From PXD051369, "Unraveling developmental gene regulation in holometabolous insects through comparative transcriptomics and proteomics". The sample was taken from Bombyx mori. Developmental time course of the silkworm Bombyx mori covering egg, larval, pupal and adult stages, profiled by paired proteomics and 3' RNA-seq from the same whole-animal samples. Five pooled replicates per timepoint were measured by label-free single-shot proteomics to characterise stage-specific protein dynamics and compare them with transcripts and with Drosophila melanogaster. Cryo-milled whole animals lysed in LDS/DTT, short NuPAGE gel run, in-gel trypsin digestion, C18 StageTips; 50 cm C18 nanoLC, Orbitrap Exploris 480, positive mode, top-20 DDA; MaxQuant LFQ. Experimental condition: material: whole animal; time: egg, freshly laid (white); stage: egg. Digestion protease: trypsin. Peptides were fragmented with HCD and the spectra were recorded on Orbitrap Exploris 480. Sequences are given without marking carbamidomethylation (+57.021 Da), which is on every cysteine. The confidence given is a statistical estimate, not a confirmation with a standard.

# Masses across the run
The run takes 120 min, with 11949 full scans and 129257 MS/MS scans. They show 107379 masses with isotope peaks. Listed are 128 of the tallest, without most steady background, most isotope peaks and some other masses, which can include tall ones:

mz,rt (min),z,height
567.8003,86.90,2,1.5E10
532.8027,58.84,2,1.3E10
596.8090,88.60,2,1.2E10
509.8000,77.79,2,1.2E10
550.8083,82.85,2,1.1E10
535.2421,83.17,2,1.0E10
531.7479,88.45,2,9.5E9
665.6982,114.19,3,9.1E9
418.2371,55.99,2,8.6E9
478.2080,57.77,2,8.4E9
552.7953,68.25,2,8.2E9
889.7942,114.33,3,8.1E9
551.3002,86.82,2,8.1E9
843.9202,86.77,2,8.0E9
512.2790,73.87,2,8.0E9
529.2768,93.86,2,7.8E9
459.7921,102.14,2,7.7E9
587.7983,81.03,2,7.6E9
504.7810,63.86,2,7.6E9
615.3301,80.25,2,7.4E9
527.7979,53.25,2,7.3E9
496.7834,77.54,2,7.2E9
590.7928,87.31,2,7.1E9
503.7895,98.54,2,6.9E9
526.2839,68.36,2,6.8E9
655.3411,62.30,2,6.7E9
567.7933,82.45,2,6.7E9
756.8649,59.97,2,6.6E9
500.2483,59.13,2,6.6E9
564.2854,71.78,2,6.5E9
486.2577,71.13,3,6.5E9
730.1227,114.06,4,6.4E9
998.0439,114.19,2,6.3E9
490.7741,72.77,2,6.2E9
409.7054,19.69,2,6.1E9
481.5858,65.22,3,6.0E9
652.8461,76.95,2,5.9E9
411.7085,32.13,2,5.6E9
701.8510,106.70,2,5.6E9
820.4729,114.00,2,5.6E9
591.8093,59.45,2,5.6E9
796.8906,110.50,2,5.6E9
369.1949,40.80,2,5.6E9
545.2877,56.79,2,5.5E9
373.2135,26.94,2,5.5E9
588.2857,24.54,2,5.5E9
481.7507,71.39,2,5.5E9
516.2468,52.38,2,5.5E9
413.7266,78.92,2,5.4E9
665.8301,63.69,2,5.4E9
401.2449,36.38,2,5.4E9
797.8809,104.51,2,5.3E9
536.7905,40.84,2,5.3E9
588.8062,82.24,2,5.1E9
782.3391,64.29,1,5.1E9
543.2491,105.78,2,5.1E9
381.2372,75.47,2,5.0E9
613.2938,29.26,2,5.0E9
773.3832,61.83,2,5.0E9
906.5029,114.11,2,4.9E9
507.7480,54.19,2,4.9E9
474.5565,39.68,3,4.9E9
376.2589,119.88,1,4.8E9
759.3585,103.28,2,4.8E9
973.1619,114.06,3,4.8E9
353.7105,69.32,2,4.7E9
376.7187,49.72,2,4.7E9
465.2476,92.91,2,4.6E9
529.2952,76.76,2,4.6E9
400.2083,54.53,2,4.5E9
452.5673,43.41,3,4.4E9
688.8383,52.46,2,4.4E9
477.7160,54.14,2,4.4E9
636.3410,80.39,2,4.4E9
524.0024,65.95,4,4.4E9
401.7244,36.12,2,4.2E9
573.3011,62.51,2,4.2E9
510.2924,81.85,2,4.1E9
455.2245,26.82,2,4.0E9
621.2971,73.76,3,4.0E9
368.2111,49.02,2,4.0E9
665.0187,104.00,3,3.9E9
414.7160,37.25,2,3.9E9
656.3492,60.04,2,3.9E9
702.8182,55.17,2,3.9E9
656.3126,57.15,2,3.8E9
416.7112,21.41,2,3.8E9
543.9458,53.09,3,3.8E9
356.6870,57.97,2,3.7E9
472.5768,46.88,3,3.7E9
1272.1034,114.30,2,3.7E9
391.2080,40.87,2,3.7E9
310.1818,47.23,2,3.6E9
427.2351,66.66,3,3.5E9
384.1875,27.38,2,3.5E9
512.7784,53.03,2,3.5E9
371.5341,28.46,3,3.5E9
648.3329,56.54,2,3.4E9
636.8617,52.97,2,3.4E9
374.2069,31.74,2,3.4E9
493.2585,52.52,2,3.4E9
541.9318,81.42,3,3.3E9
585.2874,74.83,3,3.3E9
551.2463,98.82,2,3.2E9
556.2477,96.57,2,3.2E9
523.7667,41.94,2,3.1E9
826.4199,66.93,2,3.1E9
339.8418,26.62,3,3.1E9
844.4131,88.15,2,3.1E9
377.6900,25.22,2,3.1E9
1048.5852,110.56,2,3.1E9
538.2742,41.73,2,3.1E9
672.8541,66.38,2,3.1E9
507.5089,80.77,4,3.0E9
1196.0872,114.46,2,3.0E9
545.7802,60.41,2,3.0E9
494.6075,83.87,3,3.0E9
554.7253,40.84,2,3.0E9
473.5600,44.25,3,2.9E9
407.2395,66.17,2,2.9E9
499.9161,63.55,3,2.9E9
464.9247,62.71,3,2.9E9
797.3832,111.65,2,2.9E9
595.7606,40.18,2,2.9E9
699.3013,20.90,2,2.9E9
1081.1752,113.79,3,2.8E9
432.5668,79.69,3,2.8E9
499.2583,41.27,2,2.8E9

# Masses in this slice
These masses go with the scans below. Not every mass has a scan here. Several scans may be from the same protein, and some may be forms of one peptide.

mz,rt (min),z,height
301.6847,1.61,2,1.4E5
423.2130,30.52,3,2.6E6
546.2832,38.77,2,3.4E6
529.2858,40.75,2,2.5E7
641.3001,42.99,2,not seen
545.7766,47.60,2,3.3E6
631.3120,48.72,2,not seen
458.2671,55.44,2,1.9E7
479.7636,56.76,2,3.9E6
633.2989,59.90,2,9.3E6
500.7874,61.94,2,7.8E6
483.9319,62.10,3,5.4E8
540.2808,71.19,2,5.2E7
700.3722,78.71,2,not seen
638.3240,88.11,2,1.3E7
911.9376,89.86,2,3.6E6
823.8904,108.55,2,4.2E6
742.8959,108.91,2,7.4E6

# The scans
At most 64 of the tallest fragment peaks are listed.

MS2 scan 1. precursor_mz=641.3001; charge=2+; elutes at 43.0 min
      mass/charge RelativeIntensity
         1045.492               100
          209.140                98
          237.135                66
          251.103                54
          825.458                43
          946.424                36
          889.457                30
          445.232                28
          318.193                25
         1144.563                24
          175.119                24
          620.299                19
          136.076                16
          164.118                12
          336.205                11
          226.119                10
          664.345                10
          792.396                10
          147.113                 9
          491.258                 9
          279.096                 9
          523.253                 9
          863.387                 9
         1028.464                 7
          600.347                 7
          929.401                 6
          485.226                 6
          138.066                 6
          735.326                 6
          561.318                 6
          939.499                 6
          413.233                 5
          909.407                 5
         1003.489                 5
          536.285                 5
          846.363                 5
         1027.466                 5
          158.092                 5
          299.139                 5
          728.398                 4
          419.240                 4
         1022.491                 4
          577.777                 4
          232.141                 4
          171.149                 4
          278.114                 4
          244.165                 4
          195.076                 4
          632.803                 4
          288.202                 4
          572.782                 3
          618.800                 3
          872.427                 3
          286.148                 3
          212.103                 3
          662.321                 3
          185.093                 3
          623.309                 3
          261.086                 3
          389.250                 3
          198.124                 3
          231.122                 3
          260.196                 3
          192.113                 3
Call: DYNPQQM(ox)TIR (near certain)
Peak labels:
Imm-Y: 136.076
y1-NH3: 158.092
y1: 175.119
a2: 251.103
b2-H2O: 261.086
b2: 279.096
y2: 288.202
y3: 389.250
y7-CH4SO^2: 413.233
y7^2: 445.232
y4: 536.285
y5-CH4SO: 600.347
y5: 664.345
y6: 792.396
y7-CH4SO: 825.458
y7-NH3: 872.427
y7: 889.457
y8-CH4SO: 939.499
y8: 1003.489

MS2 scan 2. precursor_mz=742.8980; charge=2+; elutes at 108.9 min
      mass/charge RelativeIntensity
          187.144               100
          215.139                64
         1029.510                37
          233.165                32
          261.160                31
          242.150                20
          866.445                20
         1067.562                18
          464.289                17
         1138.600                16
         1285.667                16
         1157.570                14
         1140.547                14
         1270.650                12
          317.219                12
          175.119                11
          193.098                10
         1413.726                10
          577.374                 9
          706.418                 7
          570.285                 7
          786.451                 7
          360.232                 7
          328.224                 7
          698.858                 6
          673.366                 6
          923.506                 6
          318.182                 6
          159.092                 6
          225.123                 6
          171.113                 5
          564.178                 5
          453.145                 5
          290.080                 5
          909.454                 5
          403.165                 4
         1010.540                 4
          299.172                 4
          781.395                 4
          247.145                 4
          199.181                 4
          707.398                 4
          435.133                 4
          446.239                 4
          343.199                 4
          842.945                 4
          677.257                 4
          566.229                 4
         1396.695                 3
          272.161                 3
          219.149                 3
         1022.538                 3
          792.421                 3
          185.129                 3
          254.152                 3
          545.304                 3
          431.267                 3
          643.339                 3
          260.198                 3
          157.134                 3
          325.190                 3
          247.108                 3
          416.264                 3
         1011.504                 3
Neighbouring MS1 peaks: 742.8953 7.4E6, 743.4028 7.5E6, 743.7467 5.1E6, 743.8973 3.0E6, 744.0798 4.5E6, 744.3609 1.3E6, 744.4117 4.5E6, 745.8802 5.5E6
Call: TLLQYCELFGIK (near certain)
Peak labels:
int(GI): 171.113
a2: 187.144
b2: 215.139
int(LQ): 242.150
y2: 260.198
int(CE): 290.080
y3: 317.219
int(LFG): 318.182
b3: 328.224
int(CEL): 403.165
int(YCE-H2O): 435.133
int(YCE): 453.145
y4: 464.289
int(YCEL): 566.229
y9-H2O^2: 570.285
y5: 577.374
y6: 706.418
y7: 866.445
y8-H2O: 1011.504
y8: 1029.510
y9-NH3: 1140.547
y9: 1157.570
y10: 1270.650
Probably co-isolated: LFVALTGIQFAGSHLQELQR, charge 3, m/z 743.41; its peaks: y1 175.119, b2 261.160, b3 360.232, y3 416.264, b4 431.267, y4 545.304, y5 673.366, y6 786.451, y7 923.506, y8 1010.540, y9 1067.562, y10 1138.600, y11 1285.667, y12 1413.726

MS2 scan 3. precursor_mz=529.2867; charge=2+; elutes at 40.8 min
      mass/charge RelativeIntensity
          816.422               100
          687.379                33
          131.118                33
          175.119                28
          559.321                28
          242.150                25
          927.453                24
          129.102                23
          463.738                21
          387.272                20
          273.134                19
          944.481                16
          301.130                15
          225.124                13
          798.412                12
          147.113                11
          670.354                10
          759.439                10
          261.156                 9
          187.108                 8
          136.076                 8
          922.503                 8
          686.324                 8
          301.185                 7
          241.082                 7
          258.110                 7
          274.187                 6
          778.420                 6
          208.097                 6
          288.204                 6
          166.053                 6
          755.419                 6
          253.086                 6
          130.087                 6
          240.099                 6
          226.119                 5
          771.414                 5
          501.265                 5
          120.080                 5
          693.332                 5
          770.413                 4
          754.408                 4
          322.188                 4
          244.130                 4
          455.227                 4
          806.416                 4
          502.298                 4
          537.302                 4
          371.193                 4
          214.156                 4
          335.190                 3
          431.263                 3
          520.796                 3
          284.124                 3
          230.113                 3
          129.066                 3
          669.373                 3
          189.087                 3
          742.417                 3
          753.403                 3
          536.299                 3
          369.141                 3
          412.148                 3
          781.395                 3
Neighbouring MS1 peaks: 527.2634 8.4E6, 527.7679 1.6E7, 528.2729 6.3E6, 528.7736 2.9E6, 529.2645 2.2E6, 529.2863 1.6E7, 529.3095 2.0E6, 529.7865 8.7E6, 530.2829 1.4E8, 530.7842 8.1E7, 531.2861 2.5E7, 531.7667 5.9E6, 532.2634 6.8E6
Call: IQEQGDLVR (near certain)
Peak labels:
y1: 175.119
a2: 214.156
b2-NH3: 225.124
int(QE-CO): 230.113
int(QE-H2O): 240.099
b2: 242.150
int(QE): 258.110
y2: 274.187
y6-H2O^2: 335.190
b3: 371.193
y3: 387.272
y8-H2O^2: 463.738
y4: 502.298
y5: 559.321
y6-H2O: 669.373
y6-NH3: 670.354
y6: 687.379
y7-H2O: 798.412
y7: 816.422
y8-NH3: 927.453
y8: 944.481
Probably co-isolated: HYGGLTGLNK, charge 2, m/z 530.28; its peaks: y1 147.113, y2 261.156, b2 301.130, y4 431.263, b7 686.324, y8 759.439, y9 922.503

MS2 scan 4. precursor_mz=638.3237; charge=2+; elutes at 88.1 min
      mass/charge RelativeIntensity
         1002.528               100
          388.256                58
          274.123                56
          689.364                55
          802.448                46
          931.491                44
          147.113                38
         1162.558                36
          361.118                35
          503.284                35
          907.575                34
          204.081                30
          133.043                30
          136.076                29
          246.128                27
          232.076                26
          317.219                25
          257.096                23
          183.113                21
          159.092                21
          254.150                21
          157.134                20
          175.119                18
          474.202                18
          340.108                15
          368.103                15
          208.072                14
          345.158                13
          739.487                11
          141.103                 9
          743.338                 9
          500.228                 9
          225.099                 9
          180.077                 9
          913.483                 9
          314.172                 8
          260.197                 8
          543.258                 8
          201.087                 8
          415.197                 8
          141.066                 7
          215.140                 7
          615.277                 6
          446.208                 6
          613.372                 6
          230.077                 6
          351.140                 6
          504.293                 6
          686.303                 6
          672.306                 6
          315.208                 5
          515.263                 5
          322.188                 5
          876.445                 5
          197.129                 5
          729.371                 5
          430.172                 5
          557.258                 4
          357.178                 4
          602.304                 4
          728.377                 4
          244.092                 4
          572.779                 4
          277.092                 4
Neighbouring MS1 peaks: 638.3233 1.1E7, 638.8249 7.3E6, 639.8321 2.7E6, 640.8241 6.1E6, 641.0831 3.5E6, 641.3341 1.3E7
Call: ICAELWDAGIK (near certain)
Peak labels:
Imm-C(cam): 133.043
y1: 147.113
Imm-W: 159.092
int(AE): 201.087
int(CA-CO): 204.081
int(CA): 232.076
int(DAG): 244.092
a2: 246.128
y2: 260.197
b2: 274.123
int(AEL): 314.172
y3: 317.219
b3: 345.158
int(DAGI): 357.178
int(CAE): 361.118
y4: 388.256
int(LWD): 415.197
int(WDAG): 430.172
a4: 446.208
b4: 474.202
y5: 503.284
y10-H2O^2: 572.779
y6: 689.364
y7: 802.448
y8-H2O: 913.483
y8: 931.491
y9: 1002.528
y10: 1162.558

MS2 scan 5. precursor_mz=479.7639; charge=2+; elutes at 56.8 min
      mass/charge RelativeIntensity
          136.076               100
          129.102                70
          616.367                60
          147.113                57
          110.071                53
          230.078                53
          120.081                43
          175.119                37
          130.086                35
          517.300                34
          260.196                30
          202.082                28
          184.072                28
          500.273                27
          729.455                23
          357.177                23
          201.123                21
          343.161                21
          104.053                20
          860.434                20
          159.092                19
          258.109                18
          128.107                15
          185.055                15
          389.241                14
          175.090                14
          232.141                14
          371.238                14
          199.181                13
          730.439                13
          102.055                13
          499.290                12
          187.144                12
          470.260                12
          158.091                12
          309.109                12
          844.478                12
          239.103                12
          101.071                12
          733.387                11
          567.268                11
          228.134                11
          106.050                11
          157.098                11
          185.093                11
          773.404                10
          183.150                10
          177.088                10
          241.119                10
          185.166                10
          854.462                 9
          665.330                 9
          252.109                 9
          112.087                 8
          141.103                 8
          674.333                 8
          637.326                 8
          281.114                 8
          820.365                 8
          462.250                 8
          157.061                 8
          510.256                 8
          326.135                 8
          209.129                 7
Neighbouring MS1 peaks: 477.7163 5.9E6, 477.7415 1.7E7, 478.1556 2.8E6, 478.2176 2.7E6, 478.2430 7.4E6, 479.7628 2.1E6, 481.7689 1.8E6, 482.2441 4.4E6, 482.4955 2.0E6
Call: NDLVQEIK (near certain)
Peak labels:
Imm-Q: 101.071
Imm-E: 102.055
y1-H2O: 129.102
y1-NH3: 130.086
y1: 147.113
a2: 202.082
b2: 230.078
y2: 260.196
b3-NH3: 326.135
b3: 343.161
int(VQE): 357.177
y3: 389.241
int(LVQE): 470.260
y4-H2O: 499.290
y4-NH3: 500.273
y4: 517.300
y5: 616.367
y6: 729.455
y7: 844.478

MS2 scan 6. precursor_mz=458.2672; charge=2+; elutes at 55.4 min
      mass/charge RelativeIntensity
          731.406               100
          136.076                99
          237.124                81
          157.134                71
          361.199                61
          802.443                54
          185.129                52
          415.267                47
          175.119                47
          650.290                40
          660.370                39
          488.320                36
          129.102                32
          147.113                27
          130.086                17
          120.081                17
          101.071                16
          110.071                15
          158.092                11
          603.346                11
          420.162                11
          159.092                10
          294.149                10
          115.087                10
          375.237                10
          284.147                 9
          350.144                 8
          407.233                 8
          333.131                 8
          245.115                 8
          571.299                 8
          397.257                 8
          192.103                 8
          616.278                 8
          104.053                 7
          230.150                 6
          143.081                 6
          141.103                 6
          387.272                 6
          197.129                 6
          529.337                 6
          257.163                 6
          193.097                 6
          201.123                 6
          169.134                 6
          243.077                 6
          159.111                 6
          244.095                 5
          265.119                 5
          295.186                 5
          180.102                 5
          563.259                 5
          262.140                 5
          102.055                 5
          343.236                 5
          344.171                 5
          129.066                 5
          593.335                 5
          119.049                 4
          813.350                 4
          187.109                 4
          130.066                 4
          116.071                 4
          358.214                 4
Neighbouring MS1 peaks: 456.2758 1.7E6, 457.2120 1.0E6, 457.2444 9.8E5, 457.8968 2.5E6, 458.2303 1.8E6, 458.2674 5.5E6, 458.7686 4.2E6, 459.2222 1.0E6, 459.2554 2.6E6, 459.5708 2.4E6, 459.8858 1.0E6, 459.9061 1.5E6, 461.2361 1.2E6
Call: LAAGDITVR (near certain)
Peak labels:
a2: 157.134
y1-NH3: 158.092
y1: 175.119
b2: 185.129
int(AGD): 244.095
y2-NH3: 257.163
y3: 375.237
y4: 488.320
y5: 603.346
y6: 660.370
y7: 731.406
y8: 802.443

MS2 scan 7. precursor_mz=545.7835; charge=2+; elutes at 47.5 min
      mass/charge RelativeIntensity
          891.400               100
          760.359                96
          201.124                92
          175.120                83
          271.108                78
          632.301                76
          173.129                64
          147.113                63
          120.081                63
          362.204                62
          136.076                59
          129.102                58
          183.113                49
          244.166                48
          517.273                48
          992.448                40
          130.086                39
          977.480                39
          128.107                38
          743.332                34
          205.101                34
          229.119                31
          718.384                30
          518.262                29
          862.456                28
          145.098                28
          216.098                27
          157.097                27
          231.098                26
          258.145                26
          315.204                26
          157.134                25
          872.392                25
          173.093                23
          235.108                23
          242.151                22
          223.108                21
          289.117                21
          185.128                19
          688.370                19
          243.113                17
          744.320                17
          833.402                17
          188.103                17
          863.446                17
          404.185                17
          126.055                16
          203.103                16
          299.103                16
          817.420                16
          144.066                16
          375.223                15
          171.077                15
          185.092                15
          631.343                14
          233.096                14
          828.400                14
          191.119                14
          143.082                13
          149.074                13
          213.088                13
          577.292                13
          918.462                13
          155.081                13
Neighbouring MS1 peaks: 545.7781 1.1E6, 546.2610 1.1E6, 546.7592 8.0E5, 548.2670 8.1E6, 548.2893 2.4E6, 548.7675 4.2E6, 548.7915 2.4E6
Call: LN(deam)GSTELVEK (likely)
Peak labels:
y1-H2O: 129.102
y1-NH3: 130.086
y1: 147.113
a2: 201.124
b2: 229.119
a3: 258.145
y3: 375.223
y8: 862.456
y9: 977.480

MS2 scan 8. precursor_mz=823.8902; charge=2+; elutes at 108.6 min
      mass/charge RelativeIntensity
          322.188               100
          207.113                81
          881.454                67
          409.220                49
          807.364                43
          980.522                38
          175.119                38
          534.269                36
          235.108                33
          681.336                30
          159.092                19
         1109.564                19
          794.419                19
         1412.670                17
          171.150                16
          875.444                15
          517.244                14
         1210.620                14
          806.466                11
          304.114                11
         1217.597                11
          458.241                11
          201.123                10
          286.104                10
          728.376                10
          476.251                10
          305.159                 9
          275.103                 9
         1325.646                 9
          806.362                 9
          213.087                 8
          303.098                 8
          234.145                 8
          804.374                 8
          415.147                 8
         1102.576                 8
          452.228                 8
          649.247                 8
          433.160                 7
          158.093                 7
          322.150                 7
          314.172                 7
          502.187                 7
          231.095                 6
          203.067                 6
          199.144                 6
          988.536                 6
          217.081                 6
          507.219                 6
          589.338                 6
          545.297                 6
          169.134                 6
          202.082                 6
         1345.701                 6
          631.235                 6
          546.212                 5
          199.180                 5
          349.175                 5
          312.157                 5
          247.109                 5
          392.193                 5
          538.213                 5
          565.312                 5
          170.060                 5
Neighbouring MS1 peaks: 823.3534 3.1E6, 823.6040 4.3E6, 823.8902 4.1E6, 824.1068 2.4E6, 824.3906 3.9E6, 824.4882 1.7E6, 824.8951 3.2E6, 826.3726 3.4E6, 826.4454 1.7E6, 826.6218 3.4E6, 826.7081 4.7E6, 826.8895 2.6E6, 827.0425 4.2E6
Call: SFSDTEVSLFPDFR (near certain)
Peak labels:
y1-NH3: 158.093
y1: 175.119
int(SL): 201.123
int(SD): 203.067
a2: 207.113
int(PD): 213.087
int(DT): 217.081
b2: 235.108
int(SDT-H2O): 286.104
int(SDT): 304.114
y2-NH3: 305.159
y2: 322.188
int(SDTE): 433.160
y4-NH3: 517.244
y4: 534.269
b5: 538.213
b6-H2O: 649.247
y5: 681.336
y6: 794.419
y7: 881.454
y8: 980.522
y9: 1109.564
y10: 1210.620
y11: 1325.646
y12: 1412.670

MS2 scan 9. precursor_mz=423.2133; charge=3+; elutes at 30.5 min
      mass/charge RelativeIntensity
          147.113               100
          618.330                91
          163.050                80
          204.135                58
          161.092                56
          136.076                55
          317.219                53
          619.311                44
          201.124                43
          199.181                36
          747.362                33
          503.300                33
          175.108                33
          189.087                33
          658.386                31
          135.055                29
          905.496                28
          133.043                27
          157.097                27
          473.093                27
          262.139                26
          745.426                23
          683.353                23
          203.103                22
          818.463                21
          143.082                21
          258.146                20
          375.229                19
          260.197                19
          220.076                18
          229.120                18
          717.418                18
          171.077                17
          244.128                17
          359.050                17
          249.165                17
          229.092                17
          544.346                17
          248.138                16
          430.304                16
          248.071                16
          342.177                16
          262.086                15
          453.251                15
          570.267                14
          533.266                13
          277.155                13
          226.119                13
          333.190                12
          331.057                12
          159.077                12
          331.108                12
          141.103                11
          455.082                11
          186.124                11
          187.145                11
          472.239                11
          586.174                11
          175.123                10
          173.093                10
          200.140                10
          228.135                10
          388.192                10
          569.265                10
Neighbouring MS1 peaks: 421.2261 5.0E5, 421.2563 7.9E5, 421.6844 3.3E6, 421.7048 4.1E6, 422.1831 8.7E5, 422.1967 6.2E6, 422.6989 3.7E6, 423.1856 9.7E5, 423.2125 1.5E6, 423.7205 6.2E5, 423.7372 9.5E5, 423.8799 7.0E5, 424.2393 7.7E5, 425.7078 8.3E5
Call: TTCSTVDKLDK (near certain)
Peak labels:
Imm-C(cam): 133.043
y1: 147.113
a2: 175.108
b2: 203.103
y2-H2O: 244.128
y2: 262.139
y3: 375.229
y8^2: 453.251
y9^2: 533.266
y6: 717.418
y7: 818.463
y8: 905.496

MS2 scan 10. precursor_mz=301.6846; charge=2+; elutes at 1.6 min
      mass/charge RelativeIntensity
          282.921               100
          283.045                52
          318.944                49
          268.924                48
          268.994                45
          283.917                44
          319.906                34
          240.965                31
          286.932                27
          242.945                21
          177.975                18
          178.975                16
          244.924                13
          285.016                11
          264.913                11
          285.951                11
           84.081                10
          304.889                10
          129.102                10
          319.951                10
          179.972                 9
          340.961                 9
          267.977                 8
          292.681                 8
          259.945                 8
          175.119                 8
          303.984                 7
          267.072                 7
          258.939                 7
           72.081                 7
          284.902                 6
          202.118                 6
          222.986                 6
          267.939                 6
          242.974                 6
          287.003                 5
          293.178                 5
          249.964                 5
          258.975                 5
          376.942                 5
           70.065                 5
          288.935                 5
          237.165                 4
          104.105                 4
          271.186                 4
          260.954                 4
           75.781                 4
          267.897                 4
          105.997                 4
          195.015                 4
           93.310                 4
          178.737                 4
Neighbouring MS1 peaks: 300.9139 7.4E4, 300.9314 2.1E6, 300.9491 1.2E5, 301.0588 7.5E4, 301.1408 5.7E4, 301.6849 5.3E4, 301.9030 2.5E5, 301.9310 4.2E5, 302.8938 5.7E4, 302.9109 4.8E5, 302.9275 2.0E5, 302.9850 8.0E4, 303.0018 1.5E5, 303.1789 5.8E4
Call: unassigned

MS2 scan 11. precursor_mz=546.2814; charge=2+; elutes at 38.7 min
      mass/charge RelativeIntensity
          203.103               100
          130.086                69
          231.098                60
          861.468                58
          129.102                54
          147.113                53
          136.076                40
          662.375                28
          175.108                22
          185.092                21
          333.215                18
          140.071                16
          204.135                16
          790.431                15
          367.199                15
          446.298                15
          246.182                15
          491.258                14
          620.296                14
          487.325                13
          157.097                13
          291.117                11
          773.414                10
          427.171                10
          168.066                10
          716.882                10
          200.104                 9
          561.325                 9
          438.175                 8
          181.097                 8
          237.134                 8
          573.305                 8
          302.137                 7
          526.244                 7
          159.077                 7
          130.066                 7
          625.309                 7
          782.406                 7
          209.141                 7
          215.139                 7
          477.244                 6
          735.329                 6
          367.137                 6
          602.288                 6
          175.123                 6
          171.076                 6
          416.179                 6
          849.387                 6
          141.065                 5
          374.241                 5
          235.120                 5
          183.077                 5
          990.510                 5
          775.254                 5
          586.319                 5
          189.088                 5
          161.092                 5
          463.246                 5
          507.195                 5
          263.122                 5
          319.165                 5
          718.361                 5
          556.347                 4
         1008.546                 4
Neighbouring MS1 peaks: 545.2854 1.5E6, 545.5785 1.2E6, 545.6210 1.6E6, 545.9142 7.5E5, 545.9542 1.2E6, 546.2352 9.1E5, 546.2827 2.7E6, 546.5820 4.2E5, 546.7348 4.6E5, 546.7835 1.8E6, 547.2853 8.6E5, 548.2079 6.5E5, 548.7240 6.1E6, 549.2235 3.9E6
Call: TEAQTDISVK (near certain)
Peak labels:
y1-H2O: 129.102
y1-NH3: 130.086
y1: 147.113
int(AQ): 200.104
a2: 203.103
b2: 231.098
y2: 246.182
b3: 302.137
y3: 333.215
int(AQTD): 416.179
y4: 446.298
y5: 561.325
y6: 662.375
y7: 790.431
y8: 861.468
y9: 990.510

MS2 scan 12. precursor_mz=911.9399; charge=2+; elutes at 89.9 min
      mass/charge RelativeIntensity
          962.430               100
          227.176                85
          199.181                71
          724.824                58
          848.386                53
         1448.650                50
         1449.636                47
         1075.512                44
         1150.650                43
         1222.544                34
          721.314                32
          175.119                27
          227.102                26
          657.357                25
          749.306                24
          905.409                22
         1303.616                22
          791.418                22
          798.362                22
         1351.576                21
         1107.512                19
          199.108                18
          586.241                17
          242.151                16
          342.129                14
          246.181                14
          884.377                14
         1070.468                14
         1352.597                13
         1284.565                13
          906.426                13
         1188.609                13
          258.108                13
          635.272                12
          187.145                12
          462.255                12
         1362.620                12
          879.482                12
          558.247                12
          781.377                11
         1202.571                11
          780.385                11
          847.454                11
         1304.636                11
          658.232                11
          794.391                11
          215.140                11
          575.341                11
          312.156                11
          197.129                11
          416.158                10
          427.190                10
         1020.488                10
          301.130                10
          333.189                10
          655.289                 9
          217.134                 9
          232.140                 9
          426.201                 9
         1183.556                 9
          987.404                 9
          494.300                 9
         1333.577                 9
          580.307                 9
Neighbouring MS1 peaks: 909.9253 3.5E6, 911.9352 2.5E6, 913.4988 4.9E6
Call: LLFPEDSNDSELSEVK isolated at M+1 (near certain)
Peak labels:
a2: 199.181
b2: 227.176
y2: 246.181
int(PED): 342.129
y4: 462.255
y5: 575.341
int(PEDSND): 658.232
y13^2: 724.824
y7: 791.418
y14^2: 798.362
y8: 906.426
y9: 1020.488
y10: 1107.512
y11: 1222.544
y12-H2O: 1333.577
y12: 1351.576
y13: 1448.650

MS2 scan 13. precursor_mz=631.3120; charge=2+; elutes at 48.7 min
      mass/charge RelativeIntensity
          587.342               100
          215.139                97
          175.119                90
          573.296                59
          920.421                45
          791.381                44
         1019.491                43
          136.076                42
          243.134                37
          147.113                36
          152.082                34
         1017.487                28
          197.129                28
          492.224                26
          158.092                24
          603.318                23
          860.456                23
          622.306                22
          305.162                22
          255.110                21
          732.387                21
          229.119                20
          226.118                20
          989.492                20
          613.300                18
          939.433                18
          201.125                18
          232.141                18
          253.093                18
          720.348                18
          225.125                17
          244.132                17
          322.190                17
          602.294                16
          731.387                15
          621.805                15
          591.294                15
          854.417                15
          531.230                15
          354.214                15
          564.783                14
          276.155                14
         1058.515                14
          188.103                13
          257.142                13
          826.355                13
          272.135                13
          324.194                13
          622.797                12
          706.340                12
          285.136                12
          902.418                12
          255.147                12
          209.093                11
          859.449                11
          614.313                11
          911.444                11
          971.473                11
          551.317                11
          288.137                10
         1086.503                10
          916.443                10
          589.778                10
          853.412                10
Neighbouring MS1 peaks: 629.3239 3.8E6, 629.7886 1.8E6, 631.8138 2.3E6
Call: EIVEAEVSEEK (near certain)
Peak labels:
y1: 147.113
a2: 215.139
b2-H2O: 225.125
b2: 243.134
y2: 276.155
b3-H2O: 324.194
y4: 492.224
y5-H2O: 573.296
y5: 591.294
p-H2O^2: 622.306
p-NH3^2: 622.797
y6: 720.348
y7: 791.381
y8-H2O: 902.418
y8: 920.421
y9: 1019.491

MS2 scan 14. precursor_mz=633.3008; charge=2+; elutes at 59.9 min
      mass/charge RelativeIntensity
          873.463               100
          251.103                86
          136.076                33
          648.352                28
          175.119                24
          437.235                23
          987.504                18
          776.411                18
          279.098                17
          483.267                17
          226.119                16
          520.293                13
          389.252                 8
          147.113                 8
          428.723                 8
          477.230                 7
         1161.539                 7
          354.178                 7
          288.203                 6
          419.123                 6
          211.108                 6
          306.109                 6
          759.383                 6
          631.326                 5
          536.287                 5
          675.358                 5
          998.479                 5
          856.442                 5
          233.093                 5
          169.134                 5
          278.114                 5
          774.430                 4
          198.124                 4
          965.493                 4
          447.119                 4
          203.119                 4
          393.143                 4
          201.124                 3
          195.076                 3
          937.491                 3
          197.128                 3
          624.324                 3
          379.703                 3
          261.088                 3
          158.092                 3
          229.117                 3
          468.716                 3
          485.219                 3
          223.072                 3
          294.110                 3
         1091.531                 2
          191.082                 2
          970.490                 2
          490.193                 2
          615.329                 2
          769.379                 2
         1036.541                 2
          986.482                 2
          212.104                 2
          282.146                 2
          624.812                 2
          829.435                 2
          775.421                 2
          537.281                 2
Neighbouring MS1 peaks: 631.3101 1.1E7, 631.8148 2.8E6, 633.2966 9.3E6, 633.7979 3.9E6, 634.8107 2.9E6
Against scan 1, the neutral mass is about 16.00 Da lighter. The peaks in common include scan 1's b2, y1, y2 and y3. Moved by the same mass, divided by the ion's charge: scan 1's y4 to 520.293, y5 to 648.352, y6 to 776.411, y7 to 873.463, y7^2 to 437.235.
Call: DYNPQQMTIR (near certain)
Peak labels:
Imm-Y: 136.076
y1-NH3: 158.092
y1: 175.119
int(PQ-CO): 198.124
int(NP): 212.104
int(PQ): 226.119
a2: 251.103
b2-H2O: 261.088
int(YN): 278.114
b2: 279.098
y2: 288.203
int(PQQ): 354.178
y6-H2O^2: 379.703
y3: 389.252
b3: 393.143
y7-NH3^2: 428.723
y7^2: 437.235
int(PQQM): 485.219
b4: 490.193
y4: 520.293
y5-NH3: 631.326
y5: 648.352
y6-NH3: 759.383
y6: 776.411
y7-NH3: 856.442
y7: 873.463
y8: 987.504

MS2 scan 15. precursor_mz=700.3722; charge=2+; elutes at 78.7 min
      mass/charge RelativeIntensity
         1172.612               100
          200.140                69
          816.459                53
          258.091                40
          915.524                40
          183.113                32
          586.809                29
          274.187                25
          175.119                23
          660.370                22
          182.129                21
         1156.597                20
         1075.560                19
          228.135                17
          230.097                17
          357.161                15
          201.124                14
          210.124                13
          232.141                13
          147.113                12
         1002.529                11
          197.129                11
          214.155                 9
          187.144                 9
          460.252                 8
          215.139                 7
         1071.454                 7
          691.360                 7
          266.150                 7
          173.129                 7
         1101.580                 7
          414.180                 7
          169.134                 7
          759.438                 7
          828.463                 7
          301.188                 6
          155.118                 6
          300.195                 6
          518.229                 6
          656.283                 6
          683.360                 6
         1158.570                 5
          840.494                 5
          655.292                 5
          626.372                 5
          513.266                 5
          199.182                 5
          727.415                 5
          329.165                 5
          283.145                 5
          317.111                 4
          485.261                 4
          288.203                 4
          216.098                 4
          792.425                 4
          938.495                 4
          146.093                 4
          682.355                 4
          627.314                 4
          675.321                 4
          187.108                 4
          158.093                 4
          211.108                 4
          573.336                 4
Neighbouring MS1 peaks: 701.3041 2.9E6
Call: QVPCVGVSIGVER (near certain)
Peak labels:
y1-NH3: 158.093
int(VP-CO): 169.134
int(SI-CO): 173.129
y1: 175.119
int(SI-H2O): 183.113
int(VS): 187.108
int(VP): 197.129
a2: 200.140
int(SI): 201.124
b2-H2O: 210.124
b2-NH3: 211.108
b2: 228.135
int(PC-CO): 230.097
int(PC): 258.091
int(VPC): 357.161
int(PCVG): 414.180
y4: 460.252
y5: 573.336
y11^2: 586.809
y6: 660.370
y7: 759.438
y8: 816.459
y9: 915.524
y10: 1075.560
y11: 1172.612

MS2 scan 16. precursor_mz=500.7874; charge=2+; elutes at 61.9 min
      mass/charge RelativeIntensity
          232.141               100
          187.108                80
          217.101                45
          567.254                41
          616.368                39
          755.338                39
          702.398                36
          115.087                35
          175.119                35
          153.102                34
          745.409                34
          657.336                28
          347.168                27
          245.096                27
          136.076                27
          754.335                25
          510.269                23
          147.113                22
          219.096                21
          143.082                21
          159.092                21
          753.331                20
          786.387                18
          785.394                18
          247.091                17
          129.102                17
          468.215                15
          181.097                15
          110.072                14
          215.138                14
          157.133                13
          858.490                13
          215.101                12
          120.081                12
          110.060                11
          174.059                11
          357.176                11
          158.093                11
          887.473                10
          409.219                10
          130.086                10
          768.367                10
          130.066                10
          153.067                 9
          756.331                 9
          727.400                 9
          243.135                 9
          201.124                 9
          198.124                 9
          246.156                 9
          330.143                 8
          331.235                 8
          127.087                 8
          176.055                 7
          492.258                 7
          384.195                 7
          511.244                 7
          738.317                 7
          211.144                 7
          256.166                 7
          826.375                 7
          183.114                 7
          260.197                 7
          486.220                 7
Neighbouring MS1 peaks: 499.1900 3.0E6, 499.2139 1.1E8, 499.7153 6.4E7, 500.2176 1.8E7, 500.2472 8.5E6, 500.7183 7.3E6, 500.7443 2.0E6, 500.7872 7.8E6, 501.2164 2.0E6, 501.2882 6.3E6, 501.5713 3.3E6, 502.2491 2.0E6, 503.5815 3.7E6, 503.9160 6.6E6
Call: AALEGVEAIK (near certain)
Peak labels:
a2: 115.087
y1-H2O: 129.102
y1-NH3: 130.086
b2: 143.082
y1: 147.113
b3: 256.166
y2: 260.197
y3: 331.235
y6: 616.368
y7-H2O: 727.400
y7: 745.409
y8: 858.490

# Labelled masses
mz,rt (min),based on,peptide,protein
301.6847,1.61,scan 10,unknown,-
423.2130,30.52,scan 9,TTCSTVDKLDK,histidine--tRNA ligase (A0A8R2M283)
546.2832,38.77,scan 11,TEAQTDISVK,Protein slender lobes (A0A8R2AR09)
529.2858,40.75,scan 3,IQEQGDLVR,histidine--tRNA ligase (A0A8R2M283)
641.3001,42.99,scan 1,DYNPQQM(ox)TIR,histidine--tRNA ligase (A0A8R2M283)
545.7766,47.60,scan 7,LN(deam)GSTELVEK (uncertain),"histidine--tRNA ligase (A0A8R2M283), if the peptide is right"
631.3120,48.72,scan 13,EIVEAEVSEEK,Protein slender lobes (A0A8R2AR09)
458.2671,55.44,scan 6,LAAGDITVR,histidine--tRNA ligase (A0A8R2M283)
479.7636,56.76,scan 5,NDLVQEIK,histidine--tRNA ligase (A0A8R2M283)
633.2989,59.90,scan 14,DYNPQQMTIR,histidine--tRNA ligase (A0A8R2M283)
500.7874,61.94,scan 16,AALEGVEAIK,histidine--tRNA ligase (A0A8R2M283)
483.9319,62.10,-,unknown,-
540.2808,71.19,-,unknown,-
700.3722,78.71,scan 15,QVPCVGVSIGVER,histidine--tRNA ligase (A0A8R2M283)
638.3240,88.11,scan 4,ICAELWDAGIK,histidine--tRNA ligase (A0A8R2M283)
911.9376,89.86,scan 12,LLFPEDSNDSELSEVK isolated at M+1,Protein slender lobes (A0A8R2AR09)
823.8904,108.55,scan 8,SFSDTEVSLFPDFR,histidine--tRNA ligase (A0A8R2M283)
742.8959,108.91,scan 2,TLLQYCELFGIK,histidine--tRNA ligase (A0A8R2M283)

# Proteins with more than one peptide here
- Scans 1, 2, 3, 4, 5, 6, 8, 9, 14, 15 and 16: 10 peptides of histidine--tRNA ligase (A0A8R2M283). These scans cover residues 12-20, 90-103, 154-163, 323-333, 384-405, 465-477, 486-494, 516-526 and 581-588 of its 603 residues. Scan 7 may belong here too.
- Scans 11, 12 and 13: 3 peptides of Protein slender lobes (A0A8R2AR09). These scans cover residues 69-79, 1041-1056 and 1077-1086 of its 1642 residues.